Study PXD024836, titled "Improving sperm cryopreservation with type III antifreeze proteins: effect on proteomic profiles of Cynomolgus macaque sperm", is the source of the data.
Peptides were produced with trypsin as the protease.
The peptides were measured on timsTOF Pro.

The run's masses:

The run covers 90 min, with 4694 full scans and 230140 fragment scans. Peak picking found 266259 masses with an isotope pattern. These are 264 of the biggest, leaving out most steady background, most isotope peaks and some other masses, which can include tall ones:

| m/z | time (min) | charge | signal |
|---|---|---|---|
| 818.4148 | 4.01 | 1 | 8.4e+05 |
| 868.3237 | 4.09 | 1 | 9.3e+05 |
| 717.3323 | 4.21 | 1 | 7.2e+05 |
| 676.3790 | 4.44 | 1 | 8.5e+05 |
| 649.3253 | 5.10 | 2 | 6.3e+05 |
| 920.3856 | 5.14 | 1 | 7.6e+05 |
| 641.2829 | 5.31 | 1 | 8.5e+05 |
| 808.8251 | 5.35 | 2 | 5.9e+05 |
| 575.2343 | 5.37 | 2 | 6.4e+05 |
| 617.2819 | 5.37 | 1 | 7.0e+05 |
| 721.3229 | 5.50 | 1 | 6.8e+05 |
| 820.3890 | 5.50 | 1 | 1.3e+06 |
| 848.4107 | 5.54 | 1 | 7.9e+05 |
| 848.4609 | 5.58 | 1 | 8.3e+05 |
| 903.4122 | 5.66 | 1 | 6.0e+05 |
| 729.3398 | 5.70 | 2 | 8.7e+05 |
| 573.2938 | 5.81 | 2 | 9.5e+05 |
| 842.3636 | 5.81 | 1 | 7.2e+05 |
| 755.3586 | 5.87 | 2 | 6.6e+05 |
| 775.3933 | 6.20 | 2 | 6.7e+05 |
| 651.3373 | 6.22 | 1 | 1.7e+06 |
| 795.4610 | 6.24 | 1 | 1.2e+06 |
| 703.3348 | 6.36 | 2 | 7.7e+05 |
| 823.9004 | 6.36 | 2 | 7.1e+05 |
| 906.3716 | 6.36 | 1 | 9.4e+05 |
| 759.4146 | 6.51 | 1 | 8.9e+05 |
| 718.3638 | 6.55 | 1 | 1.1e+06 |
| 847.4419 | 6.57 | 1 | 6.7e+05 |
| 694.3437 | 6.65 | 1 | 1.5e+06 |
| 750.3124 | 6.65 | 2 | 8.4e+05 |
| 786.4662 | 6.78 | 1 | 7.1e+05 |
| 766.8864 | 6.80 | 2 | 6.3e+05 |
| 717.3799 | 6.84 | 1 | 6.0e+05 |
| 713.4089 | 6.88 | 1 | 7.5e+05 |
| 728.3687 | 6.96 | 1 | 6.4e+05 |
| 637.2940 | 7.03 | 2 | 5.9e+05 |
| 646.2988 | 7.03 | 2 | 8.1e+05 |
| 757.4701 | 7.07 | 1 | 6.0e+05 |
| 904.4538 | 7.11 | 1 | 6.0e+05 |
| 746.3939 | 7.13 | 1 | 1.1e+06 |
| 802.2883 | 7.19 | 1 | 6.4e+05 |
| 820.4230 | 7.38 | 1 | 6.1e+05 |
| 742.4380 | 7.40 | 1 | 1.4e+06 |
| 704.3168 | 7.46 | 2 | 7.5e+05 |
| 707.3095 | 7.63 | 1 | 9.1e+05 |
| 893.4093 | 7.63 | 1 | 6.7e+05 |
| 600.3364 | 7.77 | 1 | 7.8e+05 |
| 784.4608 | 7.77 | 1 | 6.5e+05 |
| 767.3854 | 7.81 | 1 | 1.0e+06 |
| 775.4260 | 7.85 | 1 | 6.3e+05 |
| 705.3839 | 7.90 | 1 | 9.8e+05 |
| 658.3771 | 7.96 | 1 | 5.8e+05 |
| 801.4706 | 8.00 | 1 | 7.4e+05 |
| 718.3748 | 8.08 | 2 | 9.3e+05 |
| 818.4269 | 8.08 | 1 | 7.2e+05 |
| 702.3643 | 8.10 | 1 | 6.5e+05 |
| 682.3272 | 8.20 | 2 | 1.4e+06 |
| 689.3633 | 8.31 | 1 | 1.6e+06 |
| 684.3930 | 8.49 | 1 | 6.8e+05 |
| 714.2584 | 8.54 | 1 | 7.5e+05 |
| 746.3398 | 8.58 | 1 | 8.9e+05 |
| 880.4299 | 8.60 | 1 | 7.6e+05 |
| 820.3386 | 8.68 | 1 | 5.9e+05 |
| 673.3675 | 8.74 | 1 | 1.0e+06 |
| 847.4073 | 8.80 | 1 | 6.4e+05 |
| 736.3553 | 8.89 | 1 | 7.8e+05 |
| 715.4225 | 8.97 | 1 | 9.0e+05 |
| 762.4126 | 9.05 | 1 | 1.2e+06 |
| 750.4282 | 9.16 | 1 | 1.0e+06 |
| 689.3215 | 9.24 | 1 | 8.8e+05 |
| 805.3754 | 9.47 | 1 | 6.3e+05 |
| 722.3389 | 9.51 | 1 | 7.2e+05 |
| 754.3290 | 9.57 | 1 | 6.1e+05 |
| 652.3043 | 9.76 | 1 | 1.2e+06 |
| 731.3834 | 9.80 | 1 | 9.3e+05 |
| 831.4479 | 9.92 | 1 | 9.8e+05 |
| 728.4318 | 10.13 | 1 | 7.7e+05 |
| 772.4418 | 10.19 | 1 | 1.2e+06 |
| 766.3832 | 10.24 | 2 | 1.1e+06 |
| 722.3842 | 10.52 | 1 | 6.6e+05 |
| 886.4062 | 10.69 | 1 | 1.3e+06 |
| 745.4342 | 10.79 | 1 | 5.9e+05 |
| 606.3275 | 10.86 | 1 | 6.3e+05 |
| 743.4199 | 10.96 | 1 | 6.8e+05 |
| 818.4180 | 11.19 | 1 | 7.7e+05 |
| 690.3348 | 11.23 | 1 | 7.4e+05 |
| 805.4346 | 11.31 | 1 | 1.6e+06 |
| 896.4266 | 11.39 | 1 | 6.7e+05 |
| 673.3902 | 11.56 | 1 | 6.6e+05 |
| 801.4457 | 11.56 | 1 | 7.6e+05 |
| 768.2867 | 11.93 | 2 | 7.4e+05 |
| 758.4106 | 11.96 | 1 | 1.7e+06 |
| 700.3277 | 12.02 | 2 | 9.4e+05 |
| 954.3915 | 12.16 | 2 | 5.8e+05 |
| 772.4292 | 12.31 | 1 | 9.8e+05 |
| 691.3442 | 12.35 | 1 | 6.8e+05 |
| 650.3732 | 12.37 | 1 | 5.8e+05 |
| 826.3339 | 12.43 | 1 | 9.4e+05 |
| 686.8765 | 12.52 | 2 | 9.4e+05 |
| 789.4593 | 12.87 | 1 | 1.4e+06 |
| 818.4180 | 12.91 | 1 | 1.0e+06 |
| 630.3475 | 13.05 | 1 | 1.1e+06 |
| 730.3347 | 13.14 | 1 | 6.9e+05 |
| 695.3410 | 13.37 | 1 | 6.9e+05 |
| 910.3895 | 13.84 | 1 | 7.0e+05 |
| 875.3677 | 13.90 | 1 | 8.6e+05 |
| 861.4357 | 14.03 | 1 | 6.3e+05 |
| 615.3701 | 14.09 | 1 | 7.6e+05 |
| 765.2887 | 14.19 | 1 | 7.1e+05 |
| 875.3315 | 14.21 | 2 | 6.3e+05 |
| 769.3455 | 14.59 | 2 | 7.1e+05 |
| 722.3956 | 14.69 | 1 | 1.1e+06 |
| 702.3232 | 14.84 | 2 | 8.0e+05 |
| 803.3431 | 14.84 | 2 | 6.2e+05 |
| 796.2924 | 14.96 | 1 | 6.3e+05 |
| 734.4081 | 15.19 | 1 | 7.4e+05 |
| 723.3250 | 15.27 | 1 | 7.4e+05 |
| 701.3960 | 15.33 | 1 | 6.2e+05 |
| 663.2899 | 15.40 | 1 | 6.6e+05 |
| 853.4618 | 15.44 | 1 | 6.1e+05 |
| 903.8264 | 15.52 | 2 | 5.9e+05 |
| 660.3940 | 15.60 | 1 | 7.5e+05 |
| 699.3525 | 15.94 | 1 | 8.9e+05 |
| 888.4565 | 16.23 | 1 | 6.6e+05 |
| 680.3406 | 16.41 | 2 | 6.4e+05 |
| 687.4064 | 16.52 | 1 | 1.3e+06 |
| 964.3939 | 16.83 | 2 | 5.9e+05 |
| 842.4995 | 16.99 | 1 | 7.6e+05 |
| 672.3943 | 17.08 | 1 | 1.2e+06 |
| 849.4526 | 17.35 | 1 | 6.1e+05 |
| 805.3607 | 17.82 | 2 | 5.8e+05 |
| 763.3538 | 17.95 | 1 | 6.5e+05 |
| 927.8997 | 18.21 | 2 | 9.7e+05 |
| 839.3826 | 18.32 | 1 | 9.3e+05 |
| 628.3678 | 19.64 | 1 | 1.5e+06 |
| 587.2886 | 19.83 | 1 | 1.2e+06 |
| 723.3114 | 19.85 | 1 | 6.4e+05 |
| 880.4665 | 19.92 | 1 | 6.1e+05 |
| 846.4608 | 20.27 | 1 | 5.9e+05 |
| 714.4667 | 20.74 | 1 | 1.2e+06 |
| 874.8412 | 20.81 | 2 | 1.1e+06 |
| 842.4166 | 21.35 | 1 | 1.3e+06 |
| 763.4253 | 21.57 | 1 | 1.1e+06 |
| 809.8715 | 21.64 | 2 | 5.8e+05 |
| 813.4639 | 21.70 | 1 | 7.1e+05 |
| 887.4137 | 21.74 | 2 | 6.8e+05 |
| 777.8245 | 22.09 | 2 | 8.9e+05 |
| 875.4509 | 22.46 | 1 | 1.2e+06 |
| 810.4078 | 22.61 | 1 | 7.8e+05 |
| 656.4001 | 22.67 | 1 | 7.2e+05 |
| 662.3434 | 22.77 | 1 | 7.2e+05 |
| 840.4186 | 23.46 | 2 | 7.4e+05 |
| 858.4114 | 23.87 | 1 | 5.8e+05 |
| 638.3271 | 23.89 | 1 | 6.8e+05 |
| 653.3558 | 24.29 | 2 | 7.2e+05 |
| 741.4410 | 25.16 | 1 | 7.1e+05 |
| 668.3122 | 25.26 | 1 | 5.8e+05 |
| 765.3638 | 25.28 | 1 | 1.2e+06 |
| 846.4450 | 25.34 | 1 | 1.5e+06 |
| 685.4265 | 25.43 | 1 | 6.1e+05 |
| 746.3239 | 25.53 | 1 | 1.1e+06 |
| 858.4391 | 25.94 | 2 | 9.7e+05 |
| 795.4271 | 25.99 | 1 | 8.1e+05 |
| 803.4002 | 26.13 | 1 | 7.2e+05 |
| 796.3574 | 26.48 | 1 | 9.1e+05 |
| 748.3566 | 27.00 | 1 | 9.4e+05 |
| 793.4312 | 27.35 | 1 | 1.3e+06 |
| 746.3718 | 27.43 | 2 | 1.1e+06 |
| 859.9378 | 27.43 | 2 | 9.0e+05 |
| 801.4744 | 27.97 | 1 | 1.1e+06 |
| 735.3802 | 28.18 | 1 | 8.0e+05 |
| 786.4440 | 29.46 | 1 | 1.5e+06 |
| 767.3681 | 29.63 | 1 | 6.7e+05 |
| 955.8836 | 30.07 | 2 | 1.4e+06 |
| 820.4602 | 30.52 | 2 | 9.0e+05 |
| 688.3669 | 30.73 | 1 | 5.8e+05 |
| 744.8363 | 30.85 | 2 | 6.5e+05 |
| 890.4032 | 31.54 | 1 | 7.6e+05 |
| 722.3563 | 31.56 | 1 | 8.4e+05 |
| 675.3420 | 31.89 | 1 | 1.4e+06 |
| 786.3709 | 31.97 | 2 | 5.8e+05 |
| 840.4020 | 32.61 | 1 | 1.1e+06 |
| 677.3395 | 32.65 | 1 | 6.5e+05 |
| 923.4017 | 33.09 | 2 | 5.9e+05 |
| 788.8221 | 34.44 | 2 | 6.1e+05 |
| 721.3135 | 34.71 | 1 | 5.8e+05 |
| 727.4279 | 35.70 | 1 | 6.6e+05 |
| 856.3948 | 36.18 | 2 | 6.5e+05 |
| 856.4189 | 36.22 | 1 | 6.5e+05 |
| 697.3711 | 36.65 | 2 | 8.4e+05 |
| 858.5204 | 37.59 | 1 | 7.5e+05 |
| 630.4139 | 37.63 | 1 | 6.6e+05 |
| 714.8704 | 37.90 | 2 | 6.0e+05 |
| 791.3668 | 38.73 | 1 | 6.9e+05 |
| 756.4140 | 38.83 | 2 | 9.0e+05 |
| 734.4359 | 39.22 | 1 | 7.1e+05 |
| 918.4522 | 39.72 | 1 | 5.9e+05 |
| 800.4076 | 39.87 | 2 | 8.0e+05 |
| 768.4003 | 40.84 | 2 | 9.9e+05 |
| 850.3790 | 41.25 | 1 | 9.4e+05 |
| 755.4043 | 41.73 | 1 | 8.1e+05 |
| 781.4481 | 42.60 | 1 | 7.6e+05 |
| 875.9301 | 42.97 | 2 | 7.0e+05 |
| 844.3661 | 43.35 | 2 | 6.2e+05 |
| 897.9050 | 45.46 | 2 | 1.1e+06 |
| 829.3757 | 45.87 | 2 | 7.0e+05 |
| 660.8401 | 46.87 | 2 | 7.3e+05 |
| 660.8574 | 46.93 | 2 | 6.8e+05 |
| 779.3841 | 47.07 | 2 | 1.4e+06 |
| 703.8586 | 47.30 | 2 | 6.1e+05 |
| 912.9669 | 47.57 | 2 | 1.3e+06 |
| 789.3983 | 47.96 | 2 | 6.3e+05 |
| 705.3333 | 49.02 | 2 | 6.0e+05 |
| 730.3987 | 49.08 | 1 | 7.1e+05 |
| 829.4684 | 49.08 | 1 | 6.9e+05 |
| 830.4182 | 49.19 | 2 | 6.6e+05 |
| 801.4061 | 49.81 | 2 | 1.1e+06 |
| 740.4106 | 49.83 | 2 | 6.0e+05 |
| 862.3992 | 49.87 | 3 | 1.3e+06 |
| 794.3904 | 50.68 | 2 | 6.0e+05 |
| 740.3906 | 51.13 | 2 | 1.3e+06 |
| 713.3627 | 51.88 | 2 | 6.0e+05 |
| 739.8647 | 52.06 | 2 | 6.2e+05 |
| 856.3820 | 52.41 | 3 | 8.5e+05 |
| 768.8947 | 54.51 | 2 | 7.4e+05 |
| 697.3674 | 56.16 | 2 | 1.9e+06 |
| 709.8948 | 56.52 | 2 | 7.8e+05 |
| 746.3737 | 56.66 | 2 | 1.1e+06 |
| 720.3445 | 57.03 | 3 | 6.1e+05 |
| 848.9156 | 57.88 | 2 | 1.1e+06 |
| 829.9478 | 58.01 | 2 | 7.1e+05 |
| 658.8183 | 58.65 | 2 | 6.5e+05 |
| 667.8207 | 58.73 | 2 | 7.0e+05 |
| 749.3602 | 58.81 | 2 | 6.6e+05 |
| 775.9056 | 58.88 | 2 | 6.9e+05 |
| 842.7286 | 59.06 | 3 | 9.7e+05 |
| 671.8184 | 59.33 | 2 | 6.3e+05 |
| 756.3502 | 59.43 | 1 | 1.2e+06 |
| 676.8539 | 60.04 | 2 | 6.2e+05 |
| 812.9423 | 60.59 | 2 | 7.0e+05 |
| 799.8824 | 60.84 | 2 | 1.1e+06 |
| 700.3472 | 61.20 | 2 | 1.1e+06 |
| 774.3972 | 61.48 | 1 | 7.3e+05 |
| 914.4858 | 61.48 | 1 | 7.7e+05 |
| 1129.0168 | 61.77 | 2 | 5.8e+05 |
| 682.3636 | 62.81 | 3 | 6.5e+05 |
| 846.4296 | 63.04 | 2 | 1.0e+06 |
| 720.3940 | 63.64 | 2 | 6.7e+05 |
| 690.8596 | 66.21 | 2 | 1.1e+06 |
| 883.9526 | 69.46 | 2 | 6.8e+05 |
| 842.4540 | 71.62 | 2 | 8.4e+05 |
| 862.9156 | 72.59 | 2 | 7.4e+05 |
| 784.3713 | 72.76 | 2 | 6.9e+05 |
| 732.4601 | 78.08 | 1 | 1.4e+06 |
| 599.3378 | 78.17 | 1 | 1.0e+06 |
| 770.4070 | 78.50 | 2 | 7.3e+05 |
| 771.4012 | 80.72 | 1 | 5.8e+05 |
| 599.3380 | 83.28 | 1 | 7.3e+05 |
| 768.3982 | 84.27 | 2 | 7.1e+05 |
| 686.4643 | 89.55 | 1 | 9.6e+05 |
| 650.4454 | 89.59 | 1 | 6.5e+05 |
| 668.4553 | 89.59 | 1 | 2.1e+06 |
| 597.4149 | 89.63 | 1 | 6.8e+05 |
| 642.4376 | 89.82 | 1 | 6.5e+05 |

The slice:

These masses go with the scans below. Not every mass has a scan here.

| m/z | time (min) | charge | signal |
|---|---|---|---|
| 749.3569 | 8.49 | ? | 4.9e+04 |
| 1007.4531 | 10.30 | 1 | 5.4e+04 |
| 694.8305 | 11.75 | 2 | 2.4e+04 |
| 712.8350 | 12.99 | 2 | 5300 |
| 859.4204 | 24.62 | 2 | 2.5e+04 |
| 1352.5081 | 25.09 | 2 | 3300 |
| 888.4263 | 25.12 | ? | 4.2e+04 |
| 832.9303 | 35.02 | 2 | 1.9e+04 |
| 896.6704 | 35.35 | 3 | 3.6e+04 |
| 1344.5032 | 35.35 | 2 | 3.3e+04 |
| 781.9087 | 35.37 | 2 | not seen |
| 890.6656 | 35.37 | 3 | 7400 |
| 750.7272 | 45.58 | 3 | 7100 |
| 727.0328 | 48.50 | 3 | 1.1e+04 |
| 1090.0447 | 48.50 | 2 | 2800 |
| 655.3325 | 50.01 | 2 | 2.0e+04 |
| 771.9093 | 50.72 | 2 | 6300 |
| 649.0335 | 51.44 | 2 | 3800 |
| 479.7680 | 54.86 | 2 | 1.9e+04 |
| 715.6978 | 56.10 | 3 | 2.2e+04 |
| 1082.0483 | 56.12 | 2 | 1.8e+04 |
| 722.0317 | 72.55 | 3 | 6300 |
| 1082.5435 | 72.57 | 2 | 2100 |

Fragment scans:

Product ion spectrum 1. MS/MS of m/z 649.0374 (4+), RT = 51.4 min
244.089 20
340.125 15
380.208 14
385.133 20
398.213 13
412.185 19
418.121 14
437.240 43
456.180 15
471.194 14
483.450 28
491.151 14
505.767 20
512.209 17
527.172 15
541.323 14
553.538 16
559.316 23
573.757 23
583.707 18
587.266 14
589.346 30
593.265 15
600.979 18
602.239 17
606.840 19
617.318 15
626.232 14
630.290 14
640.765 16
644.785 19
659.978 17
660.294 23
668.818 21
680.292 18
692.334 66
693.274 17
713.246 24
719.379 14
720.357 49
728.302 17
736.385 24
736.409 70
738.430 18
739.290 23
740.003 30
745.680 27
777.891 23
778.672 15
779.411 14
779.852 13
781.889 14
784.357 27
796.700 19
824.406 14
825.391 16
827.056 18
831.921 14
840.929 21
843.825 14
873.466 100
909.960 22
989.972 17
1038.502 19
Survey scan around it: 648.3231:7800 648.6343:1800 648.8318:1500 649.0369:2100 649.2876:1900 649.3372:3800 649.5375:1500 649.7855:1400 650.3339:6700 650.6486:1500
Best candidate: N[Deamidated]GADC[Carbamidomethyl]PC[Carbamidomethyl]HQLDNLSHHFLIMGR [60%] / NGADC[Carbamidomethyl]PC[Carbamidomethyl]HQ[Deamidated]LDNLSHHFLIMGR [15%] / another sequence or form [25%]
Positional isomers that this scan does not fully resolve.
Annotated peaks (first sequence): 589.346 y5 | 736.409 y6 | 873.466 y7 | 437.240 y7(2+) | 505.767 y8(2+) | 720.357 y12(2+) | 840.929 y14(2+) | 659.978 y16(3+) | 692.334 y17(3+) | 745.680 y18(3+) | 244.089 b3 | 719.379 y6-17 | 831.921 y14-18(2+) | 626.232 b11-18(2+) | 644.785 prec-17(4+) | 398.213 internal HFL

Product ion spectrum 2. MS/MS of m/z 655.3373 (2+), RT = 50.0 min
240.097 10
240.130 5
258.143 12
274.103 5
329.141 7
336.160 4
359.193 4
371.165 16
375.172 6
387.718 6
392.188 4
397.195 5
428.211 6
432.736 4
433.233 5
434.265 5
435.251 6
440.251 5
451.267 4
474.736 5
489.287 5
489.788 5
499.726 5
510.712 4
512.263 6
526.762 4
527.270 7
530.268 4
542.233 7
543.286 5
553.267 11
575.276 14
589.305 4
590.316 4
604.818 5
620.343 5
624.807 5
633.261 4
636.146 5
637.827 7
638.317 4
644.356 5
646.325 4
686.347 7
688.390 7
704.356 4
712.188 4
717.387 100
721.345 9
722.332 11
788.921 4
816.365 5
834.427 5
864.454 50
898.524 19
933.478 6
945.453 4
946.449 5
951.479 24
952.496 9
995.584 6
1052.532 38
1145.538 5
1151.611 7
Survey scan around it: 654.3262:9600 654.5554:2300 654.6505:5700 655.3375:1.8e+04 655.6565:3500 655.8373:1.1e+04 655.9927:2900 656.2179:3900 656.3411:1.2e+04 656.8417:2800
Best candidate: TGVTSFPWSSIK [99%]
Annotated peaks: 434.265 y4 | 620.343 y5 | 717.387 y6 | 864.454 y7 | 432.736 y7(2+) | 951.479 y8 | 1052.532 y9 | 1151.611 y10 | 604.818 y11(2+) | 258.143 b3 | 359.193 b4 | 933.478 y8-18 | 240.130 b3-18 | 428.211 b5-18 | 575.276 b6-18 | 945.453 b9-18 | 646.325 prec-18(2+) | 433.233 y7(2+)+i

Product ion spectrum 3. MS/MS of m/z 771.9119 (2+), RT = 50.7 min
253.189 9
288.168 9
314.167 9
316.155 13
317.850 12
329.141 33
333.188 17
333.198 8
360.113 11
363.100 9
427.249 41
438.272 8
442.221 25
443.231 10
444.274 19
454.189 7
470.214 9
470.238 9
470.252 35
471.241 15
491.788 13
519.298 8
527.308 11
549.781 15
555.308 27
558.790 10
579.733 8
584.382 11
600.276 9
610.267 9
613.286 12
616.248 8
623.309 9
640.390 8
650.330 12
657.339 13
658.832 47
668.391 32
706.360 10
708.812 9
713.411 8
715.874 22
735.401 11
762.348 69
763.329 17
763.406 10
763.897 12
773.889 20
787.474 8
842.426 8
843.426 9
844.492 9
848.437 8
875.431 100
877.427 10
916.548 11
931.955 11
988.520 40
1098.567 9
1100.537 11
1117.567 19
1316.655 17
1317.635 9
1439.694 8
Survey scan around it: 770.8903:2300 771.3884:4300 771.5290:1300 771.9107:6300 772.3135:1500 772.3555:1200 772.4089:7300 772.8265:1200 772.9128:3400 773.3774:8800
Best candidate: LIAEQLLYEHWK [99%]
Annotated peaks: 333.188 y2 | 470.252 y3 | 762.348 y5 | 875.431 y6 | 988.520 y7 | 558.790 y8(2+) | 623.309 y9(2+) | 1316.655 y10 | 658.832 y10(2+) | 427.249 b4 | 555.308 b5 | 668.391 b6 | 1098.567 y8-18 | 549.781 y8-18(2+) | 706.360 y11-18(2+) | 763.406 prec-17(2+) | 314.167 internal IAE | 329.141 internal AEQ | 616.248 internal YEHW

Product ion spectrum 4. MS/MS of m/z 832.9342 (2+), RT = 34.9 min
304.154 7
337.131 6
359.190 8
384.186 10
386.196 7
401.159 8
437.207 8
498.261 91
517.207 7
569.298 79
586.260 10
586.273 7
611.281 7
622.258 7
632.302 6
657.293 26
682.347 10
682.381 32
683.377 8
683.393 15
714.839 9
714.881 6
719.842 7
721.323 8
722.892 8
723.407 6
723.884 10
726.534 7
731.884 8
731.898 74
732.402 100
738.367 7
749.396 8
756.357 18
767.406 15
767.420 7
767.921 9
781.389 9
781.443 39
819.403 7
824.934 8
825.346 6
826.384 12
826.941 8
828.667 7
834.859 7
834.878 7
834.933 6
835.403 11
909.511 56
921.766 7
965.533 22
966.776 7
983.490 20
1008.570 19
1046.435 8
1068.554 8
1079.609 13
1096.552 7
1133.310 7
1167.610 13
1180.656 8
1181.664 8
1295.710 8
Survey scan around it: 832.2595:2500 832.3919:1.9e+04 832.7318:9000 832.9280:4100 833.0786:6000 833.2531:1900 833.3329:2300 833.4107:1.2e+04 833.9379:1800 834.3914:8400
Best candidate: MAPANTAVQVIAPPER [99%]
Annotated peaks: 304.154 y2 | 498.261 y4 | 569.298 y5 | 682.381 y6 | 781.443 y7 | 909.511 y8 | 1008.570 y9 | 1079.609 y10 | 1180.656 y11 | 683.377 y13(2+) | 731.898 y14(2+) | 767.420 y15(2+) | 586.260 b6 | 657.293 b7 | 756.357 b8 | 983.490 b10 | 1167.610 b12 | 384.186 y3-17 | 722.892 y14-18(2+) | 732.402 y14(2+)+i | 767.921 y15(2+)+i | 1181.664 y11+i

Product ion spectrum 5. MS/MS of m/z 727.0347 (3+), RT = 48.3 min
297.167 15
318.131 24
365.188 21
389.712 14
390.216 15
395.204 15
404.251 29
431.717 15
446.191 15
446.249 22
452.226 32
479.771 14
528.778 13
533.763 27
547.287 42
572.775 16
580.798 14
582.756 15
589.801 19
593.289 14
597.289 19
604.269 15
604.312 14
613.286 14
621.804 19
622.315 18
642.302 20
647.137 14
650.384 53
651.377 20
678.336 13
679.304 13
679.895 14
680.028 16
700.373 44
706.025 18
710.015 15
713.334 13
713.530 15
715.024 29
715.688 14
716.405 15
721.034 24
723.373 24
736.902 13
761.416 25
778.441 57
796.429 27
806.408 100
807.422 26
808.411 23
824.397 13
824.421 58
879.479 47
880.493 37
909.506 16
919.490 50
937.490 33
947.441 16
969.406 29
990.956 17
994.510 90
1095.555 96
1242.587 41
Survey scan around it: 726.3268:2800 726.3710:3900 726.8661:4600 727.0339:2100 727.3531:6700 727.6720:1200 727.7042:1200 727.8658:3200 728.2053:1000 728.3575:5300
Best candidate: NLHSITGTLM[Oxidation]TDTQFVSAVK [99%]
Annotated peaks: 404.251 y4 | 650.384 y6 | 778.441 y7 | 879.479 y8 | 994.510 y9 | 1095.555 y10 | 1242.587 y11 | 621.804 y11(2+) | 678.336 y12(2+) | 365.188 b3 | 452.226 b4 | 723.373 b7 | 824.421 b8 | 937.490 b9 | 593.289 b11(2+) | 761.416 y7-17 | 589.801 y11-64(2+) | 613.286 y11-17(2+) | 547.287 b5-18 | 806.408 b8-18 | 919.490 b9-18 | 533.763 b10-18(2+) | 642.302 b12-17(2+) | 796.429 a8 | 909.506 a9 | 721.034 prec-18(3+)

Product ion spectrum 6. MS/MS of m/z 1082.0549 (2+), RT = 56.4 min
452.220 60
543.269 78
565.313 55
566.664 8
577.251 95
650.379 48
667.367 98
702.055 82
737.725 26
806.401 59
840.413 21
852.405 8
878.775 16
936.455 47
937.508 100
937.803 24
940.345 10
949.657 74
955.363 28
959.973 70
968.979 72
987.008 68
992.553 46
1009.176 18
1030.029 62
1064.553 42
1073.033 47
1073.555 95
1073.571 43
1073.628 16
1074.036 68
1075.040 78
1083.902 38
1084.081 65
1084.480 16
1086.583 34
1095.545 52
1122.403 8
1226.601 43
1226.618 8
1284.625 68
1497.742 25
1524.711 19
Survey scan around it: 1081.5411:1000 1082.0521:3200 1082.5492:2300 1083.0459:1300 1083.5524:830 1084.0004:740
Relative to scan 5, this peptide measures about 15.99 Da lighter. Shared peaks include scan 5's b4, b9, y6 and y10. Shifted by that mass: that scan's y11 to 1226.601.
Best candidate: NLHSITGTLMTDTQFVSAVK [90%]
Annotated peaks: 650.379 y6 | 1095.545 y10 | 1226.601 y11 | 1497.742 y14 | 452.220 b4 | 565.313 b5 | 937.508 b9 | 1284.625 b12 | 959.973 y18-17(2+) | 806.401 b8-18 | 1073.033 prec-18(2+) | 1073.555 prec-17(2+)

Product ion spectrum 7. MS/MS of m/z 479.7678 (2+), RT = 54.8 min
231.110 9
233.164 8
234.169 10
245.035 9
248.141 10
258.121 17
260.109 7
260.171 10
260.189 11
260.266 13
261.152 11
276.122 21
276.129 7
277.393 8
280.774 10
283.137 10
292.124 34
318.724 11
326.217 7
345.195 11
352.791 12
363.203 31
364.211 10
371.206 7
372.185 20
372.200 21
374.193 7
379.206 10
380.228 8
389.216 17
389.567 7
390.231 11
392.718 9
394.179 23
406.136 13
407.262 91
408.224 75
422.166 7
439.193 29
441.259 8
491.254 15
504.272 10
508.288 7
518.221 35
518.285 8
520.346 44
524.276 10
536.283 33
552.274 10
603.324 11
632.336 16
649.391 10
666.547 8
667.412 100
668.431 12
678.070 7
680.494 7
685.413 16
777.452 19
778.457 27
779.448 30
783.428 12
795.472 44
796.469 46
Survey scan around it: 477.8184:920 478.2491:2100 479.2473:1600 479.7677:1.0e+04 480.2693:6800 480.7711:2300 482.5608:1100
Best candidate: YQFLFLK [95%]
Annotated peaks: 407.262 y3 | 520.346 y4 | 667.412 y5 | 795.472 y6 | 292.124 b2 | 439.193 b3 | 552.274 b4 | 390.231 y3-17 | 422.166 b3-17 | 389.216 internal QFL | 408.224 internal FLF | 536.283 internal QFLF

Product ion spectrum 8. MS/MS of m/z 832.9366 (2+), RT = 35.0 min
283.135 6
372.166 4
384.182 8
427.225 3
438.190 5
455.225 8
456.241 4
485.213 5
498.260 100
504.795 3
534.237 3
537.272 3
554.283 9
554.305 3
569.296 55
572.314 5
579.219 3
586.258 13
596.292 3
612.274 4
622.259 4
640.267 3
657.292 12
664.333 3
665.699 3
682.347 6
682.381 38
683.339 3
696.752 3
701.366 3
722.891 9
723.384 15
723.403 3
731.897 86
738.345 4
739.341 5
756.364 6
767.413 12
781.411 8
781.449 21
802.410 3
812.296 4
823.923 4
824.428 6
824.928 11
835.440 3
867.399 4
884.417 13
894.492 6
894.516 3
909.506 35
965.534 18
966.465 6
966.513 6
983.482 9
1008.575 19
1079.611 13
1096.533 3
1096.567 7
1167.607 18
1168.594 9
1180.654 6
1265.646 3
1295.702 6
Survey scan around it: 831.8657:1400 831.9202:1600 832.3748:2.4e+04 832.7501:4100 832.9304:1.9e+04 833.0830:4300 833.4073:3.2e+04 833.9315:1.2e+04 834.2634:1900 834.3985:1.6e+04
Same precursor as scan 4 and at about the same time. The peaks in common include that scan's y6, y7, y8, y9, y10, y11, y14(2+) and y15(2+).
Best candidate: MAPANTAVQVIAPPER [99%]
Annotated peaks: 498.260 y4 | 569.296 y5 | 682.381 y6 | 781.449 y7 | 909.506 y8 | 1008.575 y9 | 504.795 y9(2+) | 1079.611 y10 | 1180.654 y11 | 731.897 y14(2+) | 767.413 y15(2+) | 485.213 b5 | 586.258 b6 | 657.292 b7 | 756.364 b8 | 884.417 b9 | 983.482 b10 | 1096.567 b11 | 1167.607 b12 | 384.182 y3-17 | 722.891 y14-18(2+) | 723.384 y14-17(2+) | 640.267 b7-17 | 738.345 b8-18 | 739.341 b8-17 | 867.399 b9-17 | 966.465 b10-17 | 823.923 prec-18(2+) | 824.428 prec-17(2+) | 283.135 internal PAN | 824.928 prec-17(2+)+i

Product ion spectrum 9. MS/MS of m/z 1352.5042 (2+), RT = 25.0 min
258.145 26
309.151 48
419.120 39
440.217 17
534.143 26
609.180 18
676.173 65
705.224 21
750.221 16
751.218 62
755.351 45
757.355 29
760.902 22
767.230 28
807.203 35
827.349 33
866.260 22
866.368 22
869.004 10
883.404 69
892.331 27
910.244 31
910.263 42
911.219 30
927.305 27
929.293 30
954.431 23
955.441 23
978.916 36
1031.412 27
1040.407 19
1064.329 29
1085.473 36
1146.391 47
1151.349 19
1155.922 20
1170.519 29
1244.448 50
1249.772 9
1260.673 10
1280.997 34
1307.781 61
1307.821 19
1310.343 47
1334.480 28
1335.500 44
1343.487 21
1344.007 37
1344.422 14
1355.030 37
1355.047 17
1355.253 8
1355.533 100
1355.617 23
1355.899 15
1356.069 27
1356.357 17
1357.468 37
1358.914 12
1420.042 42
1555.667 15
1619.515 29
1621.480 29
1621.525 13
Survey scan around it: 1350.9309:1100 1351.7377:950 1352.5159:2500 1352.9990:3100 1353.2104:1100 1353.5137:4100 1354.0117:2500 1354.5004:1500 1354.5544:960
Best candidate: DTC[Carbamidomethyl]EEDC[Carbamidomethyl]PGSTM[Oxidation]GYMAQSTQYEK [90%]
Annotated peaks: 755.351 y6 | 883.404 y7 | 954.431 y8 | 1085.473 y9 | 1244.448 y21(2+) | 750.221 b6 | 910.263 b7 | 1064.329 b9 | 1151.349 b10 | 1619.515 b14 | 258.145 y2-18 | 866.368 y7-17 | 1155.922 y20-17(2+) | 1343.487 prec-18(2+) | 1344.007 prec-17(2+) | 955.441 y8+i

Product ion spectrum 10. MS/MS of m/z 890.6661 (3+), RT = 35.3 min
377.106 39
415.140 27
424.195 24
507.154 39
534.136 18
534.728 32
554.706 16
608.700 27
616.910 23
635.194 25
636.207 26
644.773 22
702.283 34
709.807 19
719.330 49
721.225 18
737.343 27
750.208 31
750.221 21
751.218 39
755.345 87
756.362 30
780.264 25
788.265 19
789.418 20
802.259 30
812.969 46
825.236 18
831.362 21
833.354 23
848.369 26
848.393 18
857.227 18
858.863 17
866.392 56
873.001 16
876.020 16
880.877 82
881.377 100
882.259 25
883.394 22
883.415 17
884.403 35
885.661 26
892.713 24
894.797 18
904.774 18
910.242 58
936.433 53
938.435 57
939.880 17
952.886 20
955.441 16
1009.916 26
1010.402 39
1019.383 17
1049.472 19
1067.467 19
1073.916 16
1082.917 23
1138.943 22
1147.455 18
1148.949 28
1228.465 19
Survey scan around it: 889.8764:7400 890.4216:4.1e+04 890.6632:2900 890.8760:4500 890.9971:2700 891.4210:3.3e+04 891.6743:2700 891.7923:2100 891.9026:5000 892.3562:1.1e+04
Best candidate: none found

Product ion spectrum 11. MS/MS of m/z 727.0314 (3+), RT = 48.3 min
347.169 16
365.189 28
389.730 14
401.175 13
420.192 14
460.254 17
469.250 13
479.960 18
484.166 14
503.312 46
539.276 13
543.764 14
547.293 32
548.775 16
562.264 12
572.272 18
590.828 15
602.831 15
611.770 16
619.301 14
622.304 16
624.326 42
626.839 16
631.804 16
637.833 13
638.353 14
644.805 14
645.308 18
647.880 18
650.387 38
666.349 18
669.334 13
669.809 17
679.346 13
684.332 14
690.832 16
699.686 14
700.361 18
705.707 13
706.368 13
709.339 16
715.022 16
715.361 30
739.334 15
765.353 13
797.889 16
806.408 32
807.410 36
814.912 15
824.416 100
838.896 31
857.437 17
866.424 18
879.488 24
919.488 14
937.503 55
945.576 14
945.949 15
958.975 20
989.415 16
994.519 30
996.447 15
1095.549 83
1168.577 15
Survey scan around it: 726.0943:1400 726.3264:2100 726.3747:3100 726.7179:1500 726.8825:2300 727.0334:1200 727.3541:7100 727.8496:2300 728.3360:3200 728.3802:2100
Same precursor as scan 5 and at about the same time. Recurring here: that scan's b3, b8, b9, y6, y8, y9 and y10.
Best candidate: NLHSITGTLM[Oxidation]TDTQFVSAVK [99%]
Annotated peaks: 503.312 y5 | 650.387 y6 | 389.730 y7(2+) | 879.488 y8 | 994.519 y9 | 1095.549 y10 | 365.189 b3 | 666.349 b6 | 824.416 b8 | 937.503 b9 | 469.250 b9(2+) | 765.353 b14(2+) | 838.896 b15(2+) | 539.276 y10-18(2+) | 669.334 y12-18(2+) | 547.293 b5-18 | 806.408 b8-18 | 807.410 b8-17 | 919.488 b9-18 | 460.254 b9-18(2+) | 1168.577 b11-17 | 958.975 b18-17(2+) | 638.353 a6

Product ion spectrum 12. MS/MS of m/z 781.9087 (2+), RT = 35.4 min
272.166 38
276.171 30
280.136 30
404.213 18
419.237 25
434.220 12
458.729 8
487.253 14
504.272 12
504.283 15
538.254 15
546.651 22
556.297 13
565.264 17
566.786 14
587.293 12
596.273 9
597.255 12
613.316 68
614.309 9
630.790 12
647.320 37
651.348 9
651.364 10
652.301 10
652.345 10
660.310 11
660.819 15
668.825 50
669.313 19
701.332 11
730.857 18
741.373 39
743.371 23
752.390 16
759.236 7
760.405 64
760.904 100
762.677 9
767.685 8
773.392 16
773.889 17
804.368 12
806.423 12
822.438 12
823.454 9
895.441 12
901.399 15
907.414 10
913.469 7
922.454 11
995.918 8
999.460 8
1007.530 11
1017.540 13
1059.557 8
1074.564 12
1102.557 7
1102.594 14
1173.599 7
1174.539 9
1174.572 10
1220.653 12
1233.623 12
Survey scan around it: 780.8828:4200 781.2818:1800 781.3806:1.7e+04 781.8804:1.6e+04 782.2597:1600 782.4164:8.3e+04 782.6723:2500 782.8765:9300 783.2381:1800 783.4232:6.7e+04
Best candidate: LIYNFK[Carbamyl]QGHFPR [90%]
Annotated peaks: 272.166 y2 | 419.237 y3 | 556.297 y4 | 613.316 y5 | 741.373 y6 | 1059.557 y8 | 1173.599 y9 | 587.293 y9(2+) | 668.825 y10(2+) | 504.283 b4 | 651.348 b5 | 822.438 b6 | 1007.530 b8 | 504.272 b8(2+) | 895.441 y7-17 | 660.310 y10-17(2+) | 487.253 b4-17 | 773.392 prec-17(2+) | 773.889 prec-17(2+)+i

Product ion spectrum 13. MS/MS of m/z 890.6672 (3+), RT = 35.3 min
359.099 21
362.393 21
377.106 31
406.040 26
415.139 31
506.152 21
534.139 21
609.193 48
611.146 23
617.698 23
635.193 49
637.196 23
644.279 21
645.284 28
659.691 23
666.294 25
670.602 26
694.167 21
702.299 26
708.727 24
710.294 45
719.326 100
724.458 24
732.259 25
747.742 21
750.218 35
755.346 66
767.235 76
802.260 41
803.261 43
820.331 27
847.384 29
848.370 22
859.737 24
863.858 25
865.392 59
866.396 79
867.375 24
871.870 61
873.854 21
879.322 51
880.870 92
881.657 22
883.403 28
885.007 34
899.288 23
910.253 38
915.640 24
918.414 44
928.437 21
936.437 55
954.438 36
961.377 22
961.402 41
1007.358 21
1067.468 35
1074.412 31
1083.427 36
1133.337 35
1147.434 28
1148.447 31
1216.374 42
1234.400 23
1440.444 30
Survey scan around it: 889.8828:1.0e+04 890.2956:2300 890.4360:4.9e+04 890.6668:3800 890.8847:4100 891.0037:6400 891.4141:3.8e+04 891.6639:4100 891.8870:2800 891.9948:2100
Best candidate: DTC[Carbamidomethyl]EEDC[Carbamidomethyl]PGSTMGYMAQST[Dehydrated]QYEK [15%] / DTC[Carbamidomethyl]EEDC[Carbamidomethyl]PGSTMGYMAQS[Dehydrated]TQYEK [10%] / DTC[Carbamidomethyl]EEDC[Carbamidomethyl]PGSTMGYMAQSTQYE[Dehydrated]K [5%] / another sequence or form [70%]
Positional isomers that this scan does not fully resolve.
Annotated peaks (first sequence): 865.392 y7 | 936.437 y8 | 1067.468 y9 | 644.279 y11(2+) | 880.870 y16(2+) | 1147.434 y20(2+) | 377.106 b3 | 506.152 b4 | 635.193 b5 | 750.218 b6 | 910.253 b7 | 1440.444 b13 | 719.326 y6-18 | 847.384 y7-18 | 848.370 y7-17 | 918.414 y8-18 | 871.870 y16-18(2+) | 1074.412 y19-17(2+) | 359.099 b3-18 | 1133.337 b10-18 | 1234.400 b11-18 | 885.007 prec-17(3+) | 534.139 internal C[Carbamidomethyl]EED

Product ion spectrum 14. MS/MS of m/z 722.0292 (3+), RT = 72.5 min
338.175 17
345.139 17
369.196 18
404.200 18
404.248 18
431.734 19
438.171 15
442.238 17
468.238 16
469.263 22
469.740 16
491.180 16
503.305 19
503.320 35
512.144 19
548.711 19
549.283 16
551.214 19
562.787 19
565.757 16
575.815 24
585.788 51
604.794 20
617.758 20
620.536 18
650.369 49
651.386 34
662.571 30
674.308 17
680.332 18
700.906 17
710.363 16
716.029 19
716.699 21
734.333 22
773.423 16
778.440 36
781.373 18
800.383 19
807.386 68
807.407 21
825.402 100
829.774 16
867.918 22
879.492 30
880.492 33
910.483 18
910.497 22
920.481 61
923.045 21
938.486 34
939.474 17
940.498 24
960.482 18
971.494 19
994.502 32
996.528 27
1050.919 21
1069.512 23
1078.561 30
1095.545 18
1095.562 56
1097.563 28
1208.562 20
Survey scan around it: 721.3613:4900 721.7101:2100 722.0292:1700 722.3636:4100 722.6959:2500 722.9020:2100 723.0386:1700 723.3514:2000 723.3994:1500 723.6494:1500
Compared with scan 11, this peptide measures about 15.01 Da lighter. The peaks in common include that scan's y5, y8, y9 and y10.
Best candidate: N[Deamidated]LHSITGTLMTDTQFVSAVK [85%] / another sequence or form [15%]
Annotated peaks: 404.248 y4 | 503.320 y5 | 778.440 y7 | 879.492 y8 | 994.502 y9 | 1095.562 y10 | 825.402 b8 | 938.486 b9 | 469.740 b9(2+) | 1069.512 b10 | 585.788 b11(2+) | 431.734 y8-17(2+) | 604.794 y11-18(2+) | 807.407 b8-18 | 404.200 b8-18(2+) | 920.481 b9-18 | 338.175 a3 | 910.497 a9 | 716.029 prec-18(3+) | 345.139 internal DTQ

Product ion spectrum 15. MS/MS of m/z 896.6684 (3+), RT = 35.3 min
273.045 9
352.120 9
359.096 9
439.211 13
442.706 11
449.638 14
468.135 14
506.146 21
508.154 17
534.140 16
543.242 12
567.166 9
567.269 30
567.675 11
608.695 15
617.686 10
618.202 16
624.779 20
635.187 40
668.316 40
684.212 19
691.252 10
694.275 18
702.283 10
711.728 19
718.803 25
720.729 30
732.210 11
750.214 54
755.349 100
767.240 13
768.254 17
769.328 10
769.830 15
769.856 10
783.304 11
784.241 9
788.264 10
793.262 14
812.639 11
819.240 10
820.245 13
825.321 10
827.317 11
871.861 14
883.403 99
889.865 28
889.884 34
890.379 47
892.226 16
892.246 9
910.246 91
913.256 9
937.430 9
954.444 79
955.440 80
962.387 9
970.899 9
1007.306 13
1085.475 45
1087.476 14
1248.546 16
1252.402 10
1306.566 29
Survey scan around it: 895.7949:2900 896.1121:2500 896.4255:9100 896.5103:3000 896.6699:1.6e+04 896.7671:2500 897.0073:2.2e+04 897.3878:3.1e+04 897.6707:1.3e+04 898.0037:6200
Against scan 9, this peptide measures about 16.01 Da lighter. Shared peaks include scan 9's b6, b7, y6, y7, y8 and y9.
Best candidate: DTC[Carbamidomethyl]EEDC[Carbamidomethyl]PGSTMGYMAQSTQYEK [99%]
Annotated peaks: 439.211 y3 | 567.269 y4 | 668.316 y5 | 755.349 y6 | 883.403 y7 | 954.444 y8 | 1085.475 y9 | 543.242 y9(2+) | 1248.546 y10 | 624.779 y10(2+) | 718.803 y12(2+) | 769.328 y13(2+) | 889.884 y16(2+) | 506.146 b4 | 635.187 b5 | 750.214 b6 | 910.246 b7 | 1007.306 b8 | 1252.402 b11 | 937.430 y8-17 | 359.096 b3-18 | 732.210 b6-18 | 892.246 b7-18 | 534.140 internal C[Carbamidomethyl]EED | 769.830 y13(2+)+i | 890.379 y16(2+)+i | 955.440 y8+i

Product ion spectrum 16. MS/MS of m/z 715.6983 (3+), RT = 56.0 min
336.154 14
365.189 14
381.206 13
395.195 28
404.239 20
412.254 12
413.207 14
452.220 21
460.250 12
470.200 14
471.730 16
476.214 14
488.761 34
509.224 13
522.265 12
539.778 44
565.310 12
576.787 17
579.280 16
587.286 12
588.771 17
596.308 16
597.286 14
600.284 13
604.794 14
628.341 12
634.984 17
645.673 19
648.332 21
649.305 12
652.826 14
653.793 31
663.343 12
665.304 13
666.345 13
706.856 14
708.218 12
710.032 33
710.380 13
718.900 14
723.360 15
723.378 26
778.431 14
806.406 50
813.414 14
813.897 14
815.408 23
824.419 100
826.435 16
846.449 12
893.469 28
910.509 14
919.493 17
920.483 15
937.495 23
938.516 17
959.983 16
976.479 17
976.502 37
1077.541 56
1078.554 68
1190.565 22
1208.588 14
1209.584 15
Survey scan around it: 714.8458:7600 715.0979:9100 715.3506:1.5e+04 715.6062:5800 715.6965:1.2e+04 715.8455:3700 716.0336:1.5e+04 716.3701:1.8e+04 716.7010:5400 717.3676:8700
Best candidate: NLHSITGTLMTDT[Dehydrated]QFVSAVK [20%] / NLHSITGTLMTD[Dehydrated]TQFVSAVK [15%] / another sequence or form [65%]
Positional isomers that this scan does not fully resolve.
Annotated peaks (first sequence): 404.239 y4 | 778.431 y7 | 976.502 y9 | 488.761 y9(2+) | 1077.541 y10 | 1208.588 y11 | 604.794 y11(2+) | 365.189 b3 | 452.220 b4 | 565.310 b5 | 666.345 b6 | 723.378 b7 | 824.419 b8 | 937.495 b9 | 381.206 y7-17(2+) | 1190.565 y11-18 | 652.826 y12-17(2+) | 648.332 b6-18 | 806.406 b8-18 | 919.493 b9-18 | 920.483 b9-17 | 460.250 b9-18(2+) | 576.787 b11-17(2+) | 710.032 prec-17(3+) | 1078.554 y10+i | 1209.584 y11+i

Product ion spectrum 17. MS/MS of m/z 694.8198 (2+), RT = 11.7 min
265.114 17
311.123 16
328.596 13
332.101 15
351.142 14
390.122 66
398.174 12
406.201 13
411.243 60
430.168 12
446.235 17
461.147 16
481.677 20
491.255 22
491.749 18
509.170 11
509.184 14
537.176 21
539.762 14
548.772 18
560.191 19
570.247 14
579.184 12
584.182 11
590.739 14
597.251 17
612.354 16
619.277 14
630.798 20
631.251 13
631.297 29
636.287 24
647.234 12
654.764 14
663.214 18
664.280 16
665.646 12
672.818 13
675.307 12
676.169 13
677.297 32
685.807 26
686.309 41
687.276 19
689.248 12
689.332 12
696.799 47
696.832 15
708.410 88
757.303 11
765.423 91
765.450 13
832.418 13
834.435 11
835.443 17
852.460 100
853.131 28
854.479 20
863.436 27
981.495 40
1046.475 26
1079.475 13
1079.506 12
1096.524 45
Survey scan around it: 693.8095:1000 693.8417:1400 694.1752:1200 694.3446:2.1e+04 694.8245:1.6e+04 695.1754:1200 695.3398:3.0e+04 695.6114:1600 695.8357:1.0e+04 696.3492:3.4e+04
Best candidate: EYDESGPSIVHR [99%]
Annotated peaks: 411.243 y3 | 708.410 y6 | 765.423 y7 | 852.460 y8 | 981.495 y9 | 491.255 y9(2+) | 1096.524 y10 | 548.772 y10(2+) | 537.176 b4 | 834.435 y8-18 | 835.443 y8-17 | 1079.506 y10-17 | 539.762 y10-18(2+) | 390.122 b3-18 | 663.214 b6-18 | 265.114 a2 | 509.184 a4 | 685.807 prec-18(2+) | 686.309 prec-17(2+)

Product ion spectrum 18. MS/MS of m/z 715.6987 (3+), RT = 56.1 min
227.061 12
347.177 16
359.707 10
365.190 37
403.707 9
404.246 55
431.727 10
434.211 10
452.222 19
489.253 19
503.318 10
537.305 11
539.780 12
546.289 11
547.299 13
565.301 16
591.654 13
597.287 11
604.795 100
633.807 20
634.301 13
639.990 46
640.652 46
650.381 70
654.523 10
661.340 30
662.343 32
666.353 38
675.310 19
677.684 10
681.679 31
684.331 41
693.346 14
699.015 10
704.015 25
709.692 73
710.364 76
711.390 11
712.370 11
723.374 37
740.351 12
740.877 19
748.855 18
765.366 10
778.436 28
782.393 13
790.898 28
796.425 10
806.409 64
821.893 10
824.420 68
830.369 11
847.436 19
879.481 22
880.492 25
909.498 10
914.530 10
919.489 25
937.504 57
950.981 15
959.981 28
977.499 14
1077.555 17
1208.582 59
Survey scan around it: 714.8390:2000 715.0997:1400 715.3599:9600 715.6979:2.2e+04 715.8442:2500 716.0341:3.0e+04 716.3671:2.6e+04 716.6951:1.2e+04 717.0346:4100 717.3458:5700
Compared with scan 6, this peptide measures about 18.02 Da lighter. Recurring here: that scan's b4, b5, b9 and y6. Moved by the same mass: that scan's y11 to 1208.582.
Best candidate: NLHSITGTLMT[Dehydrated]DTQFVSAVK [60%] / NLHSITGTLMTD[Dehydrated]TQFVSAVK [30%]
Positional isomers that this scan does not fully resolve.
Annotated peaks (first sequence): 404.246 y4 | 503.318 y5 | 650.381 y6 | 778.436 y7 | 879.481 y8 | 1077.555 y10 | 1208.582 y11 | 604.795 y11(2+) | 661.340 y12(2+) | 790.898 y15(2+) | 847.436 y16(2+) | 639.990 y18(3+) | 677.684 y19(3+) | 365.190 b3 | 452.222 b4 | 565.301 b5 | 666.353 b6 | 723.374 b7 | 824.420 b8 | 937.504 b9 | 633.807 b12(2+) | 684.331 b13(2+) | 821.893 b15(2+) | 977.499 y9-17 | 489.253 y9-17(2+) | 782.393 y15-17(2+) | 950.981 y18-17(2+) | 347.177 b3-18 | 434.211 b4-18 | 547.299 b5-18 | 806.409 b8-18 | 403.707 b8-18(2+) | 919.489 b9-18 | 796.425 a8 | 709.692 prec-18(3+) | 880.492 y8+i

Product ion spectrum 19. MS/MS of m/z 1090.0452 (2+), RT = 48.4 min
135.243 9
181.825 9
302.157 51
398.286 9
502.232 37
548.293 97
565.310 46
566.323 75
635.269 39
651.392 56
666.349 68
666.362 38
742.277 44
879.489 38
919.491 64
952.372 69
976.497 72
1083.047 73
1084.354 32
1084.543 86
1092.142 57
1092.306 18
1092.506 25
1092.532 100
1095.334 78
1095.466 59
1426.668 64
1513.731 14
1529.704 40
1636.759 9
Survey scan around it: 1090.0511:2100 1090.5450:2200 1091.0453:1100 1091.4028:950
Best candidate: NLHSITGTLM[Oxidation]TDTQFVSAVK [90%]
Annotated peaks: 879.489 y8 | 548.293 y10(2+) | 1513.731 y14 | 976.497 y18(2+) | 565.310 b5 | 666.362 b6 | 1084.543 b10 | 1529.704 b14 | 919.491 b9-18

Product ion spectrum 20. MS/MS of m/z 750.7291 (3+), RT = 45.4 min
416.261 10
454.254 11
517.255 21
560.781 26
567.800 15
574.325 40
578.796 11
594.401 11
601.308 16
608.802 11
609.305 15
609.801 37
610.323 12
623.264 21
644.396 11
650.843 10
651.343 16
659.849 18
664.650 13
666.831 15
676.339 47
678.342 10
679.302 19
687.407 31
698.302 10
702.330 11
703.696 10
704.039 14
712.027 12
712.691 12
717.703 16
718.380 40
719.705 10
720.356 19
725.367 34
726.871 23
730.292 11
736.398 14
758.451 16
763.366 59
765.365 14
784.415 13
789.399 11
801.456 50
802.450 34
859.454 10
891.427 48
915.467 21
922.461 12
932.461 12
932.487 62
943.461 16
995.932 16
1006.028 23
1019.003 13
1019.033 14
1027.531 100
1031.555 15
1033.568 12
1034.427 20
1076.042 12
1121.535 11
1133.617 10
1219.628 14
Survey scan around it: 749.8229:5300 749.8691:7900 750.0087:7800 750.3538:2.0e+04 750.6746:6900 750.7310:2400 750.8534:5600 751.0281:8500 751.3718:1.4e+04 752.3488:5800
Best candidate: VPPIKPNAGEESVMNLDK[Carbamyl]LR [40%] / another sequence or form [60%]
Annotated peaks: 574.325 y4 | 687.407 y5 | 801.456 y6 | 932.487 y7 | 1031.555 y8 | 922.461 y16(2+) | 1027.531 y18(2+) | 1076.042 y19(2+) | 717.703 y19(3+) | 1219.628 b12 | 610.323 b12(2+) | 659.849 b13(2+) | 725.367 b14(2+) | 784.415 y6-17 | 915.467 y7-17 | 1019.003 y18-17(2+) | 601.308 b12-18(2+) | 650.843 b13-18(2+) | 651.343 b13-17(2+)

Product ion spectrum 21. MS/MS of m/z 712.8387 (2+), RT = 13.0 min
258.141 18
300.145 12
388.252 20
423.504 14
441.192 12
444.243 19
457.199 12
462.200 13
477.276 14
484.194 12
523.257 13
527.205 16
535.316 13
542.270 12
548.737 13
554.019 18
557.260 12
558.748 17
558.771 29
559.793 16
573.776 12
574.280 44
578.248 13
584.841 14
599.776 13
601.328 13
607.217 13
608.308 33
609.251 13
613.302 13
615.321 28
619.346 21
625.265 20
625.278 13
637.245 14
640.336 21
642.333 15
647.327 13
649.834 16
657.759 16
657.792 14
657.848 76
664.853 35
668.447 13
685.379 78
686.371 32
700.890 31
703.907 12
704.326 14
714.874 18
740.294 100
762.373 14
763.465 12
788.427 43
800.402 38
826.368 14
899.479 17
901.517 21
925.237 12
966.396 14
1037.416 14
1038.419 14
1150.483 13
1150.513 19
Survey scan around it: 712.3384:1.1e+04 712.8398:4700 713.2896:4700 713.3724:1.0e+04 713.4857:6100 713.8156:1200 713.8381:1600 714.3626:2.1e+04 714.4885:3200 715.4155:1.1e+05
Best candidate: MEQHVDPEALQK [99%]
Annotated peaks: 388.252 y3 | 685.379 y6 | 800.402 y7 | 899.479 y8 | 647.327 y11(2+) | 625.278 b5 | 740.294 b6 | 966.396 b8 | 1037.416 b9 | 1150.513 b10 | 258.141 y2-17 | 574.280 y10-17(2+) | 704.326 prec-17(2+) | 441.192 internal VDPE | 1038.419 b9+i

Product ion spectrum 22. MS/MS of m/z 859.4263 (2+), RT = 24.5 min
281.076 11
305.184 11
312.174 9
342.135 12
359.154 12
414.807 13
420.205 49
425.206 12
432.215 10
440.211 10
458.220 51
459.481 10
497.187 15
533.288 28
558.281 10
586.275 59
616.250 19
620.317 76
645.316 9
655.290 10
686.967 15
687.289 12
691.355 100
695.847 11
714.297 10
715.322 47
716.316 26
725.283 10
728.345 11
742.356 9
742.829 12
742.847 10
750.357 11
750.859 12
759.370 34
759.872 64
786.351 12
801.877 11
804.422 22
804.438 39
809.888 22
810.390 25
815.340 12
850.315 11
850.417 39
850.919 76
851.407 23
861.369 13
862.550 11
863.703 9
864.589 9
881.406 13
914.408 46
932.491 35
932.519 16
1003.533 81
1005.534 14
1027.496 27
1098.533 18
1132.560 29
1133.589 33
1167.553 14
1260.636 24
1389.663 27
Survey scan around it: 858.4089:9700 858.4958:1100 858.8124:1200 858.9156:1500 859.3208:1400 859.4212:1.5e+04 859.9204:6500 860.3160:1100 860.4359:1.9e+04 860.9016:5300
Best candidate: VTQEQEAQLASLDASK [99%]
Annotated peaks: 305.184 y3 | 420.205 y4 | 533.288 y5 | 620.317 y6 | 691.355 y7 | 804.438 y8 | 932.491 y9 | 1003.533 y10 | 1132.560 y11 | 1260.636 y12 | 1389.663 y13 | 759.370 y14(2+) | 809.888 y15(2+) | 458.220 b4 | 586.275 b5 | 715.322 b6 | 786.351 b7 | 914.408 b8 | 1027.496 b9 | 1098.533 b10 | 558.281 y11-17(2+) | 750.357 y14-18(2+) | 750.859 y14-17(2+) | 440.211 b4-18 | 1167.553 b11-18 | 850.417 prec-18(2+) | 850.919 prec-17(2+) | 359.154 internal TQE | 810.390 y15(2+)+i

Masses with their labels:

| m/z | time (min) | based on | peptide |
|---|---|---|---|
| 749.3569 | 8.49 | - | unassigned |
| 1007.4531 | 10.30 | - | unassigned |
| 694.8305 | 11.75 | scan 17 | EYDESGPSIVHR |
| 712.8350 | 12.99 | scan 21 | MEQHVDPEALQK |
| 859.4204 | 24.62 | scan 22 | VTQEQEAQLASLDASK |
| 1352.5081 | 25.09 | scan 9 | DTC[Carbamidomethyl]EEDC[Carbamidomethyl]PGSTM[Oxidation]GYMAQSTQYEK |
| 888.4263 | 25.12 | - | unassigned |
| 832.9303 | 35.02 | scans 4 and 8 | MAPANTAVQVIAPPER |
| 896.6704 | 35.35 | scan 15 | DTC[Carbamidomethyl]EEDC[Carbamidomethyl]PGSTMGYMAQSTQYEK |
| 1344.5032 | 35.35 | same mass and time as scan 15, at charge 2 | DTC[Carbamidomethyl]EEDC[Carbamidomethyl]PGSTMGYMAQSTQYEK |
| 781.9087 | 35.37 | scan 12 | LIYNFK[Carbamyl]QGHFPR |
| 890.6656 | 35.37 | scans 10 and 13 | DTC[Carbamidomethyl]EEDC[Carbamidomethyl]PGSTMGYMAQST[Dehydrated]QYEK (only a guess) |
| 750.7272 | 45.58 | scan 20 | VPPIKPNAGEESVMNLDK[Carbamyl]LR (only a guess) |
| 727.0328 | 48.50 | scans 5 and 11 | NLHSITGTLM[Oxidation]TDTQFVSAVK |
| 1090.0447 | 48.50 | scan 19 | NLHSITGTLM[Oxidation]TDTQFVSAVK |
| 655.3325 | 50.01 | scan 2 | TGVTSFPWSSIK |
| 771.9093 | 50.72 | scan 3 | LIAEQLLYEHWK |
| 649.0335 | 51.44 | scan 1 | N[Deamidated]GADC[Carbamidomethyl]PC[Carbamidomethyl]HQLDNLSHHFLIMGR (uncertain) |
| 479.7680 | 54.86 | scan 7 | YQFLFLK |
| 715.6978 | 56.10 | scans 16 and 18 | NLHSITGTLMT[Dehydrated]DTQFVSAVK (site uncertain) |
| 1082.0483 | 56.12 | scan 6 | NLHSITGTLMTDTQFVSAVK |
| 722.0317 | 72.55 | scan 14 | N[Deamidated]LHSITGTLMTDTQFVSAVK |
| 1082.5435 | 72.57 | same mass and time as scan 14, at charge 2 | N[Deamidated]LHSITGTLMTDTQFVSAVK |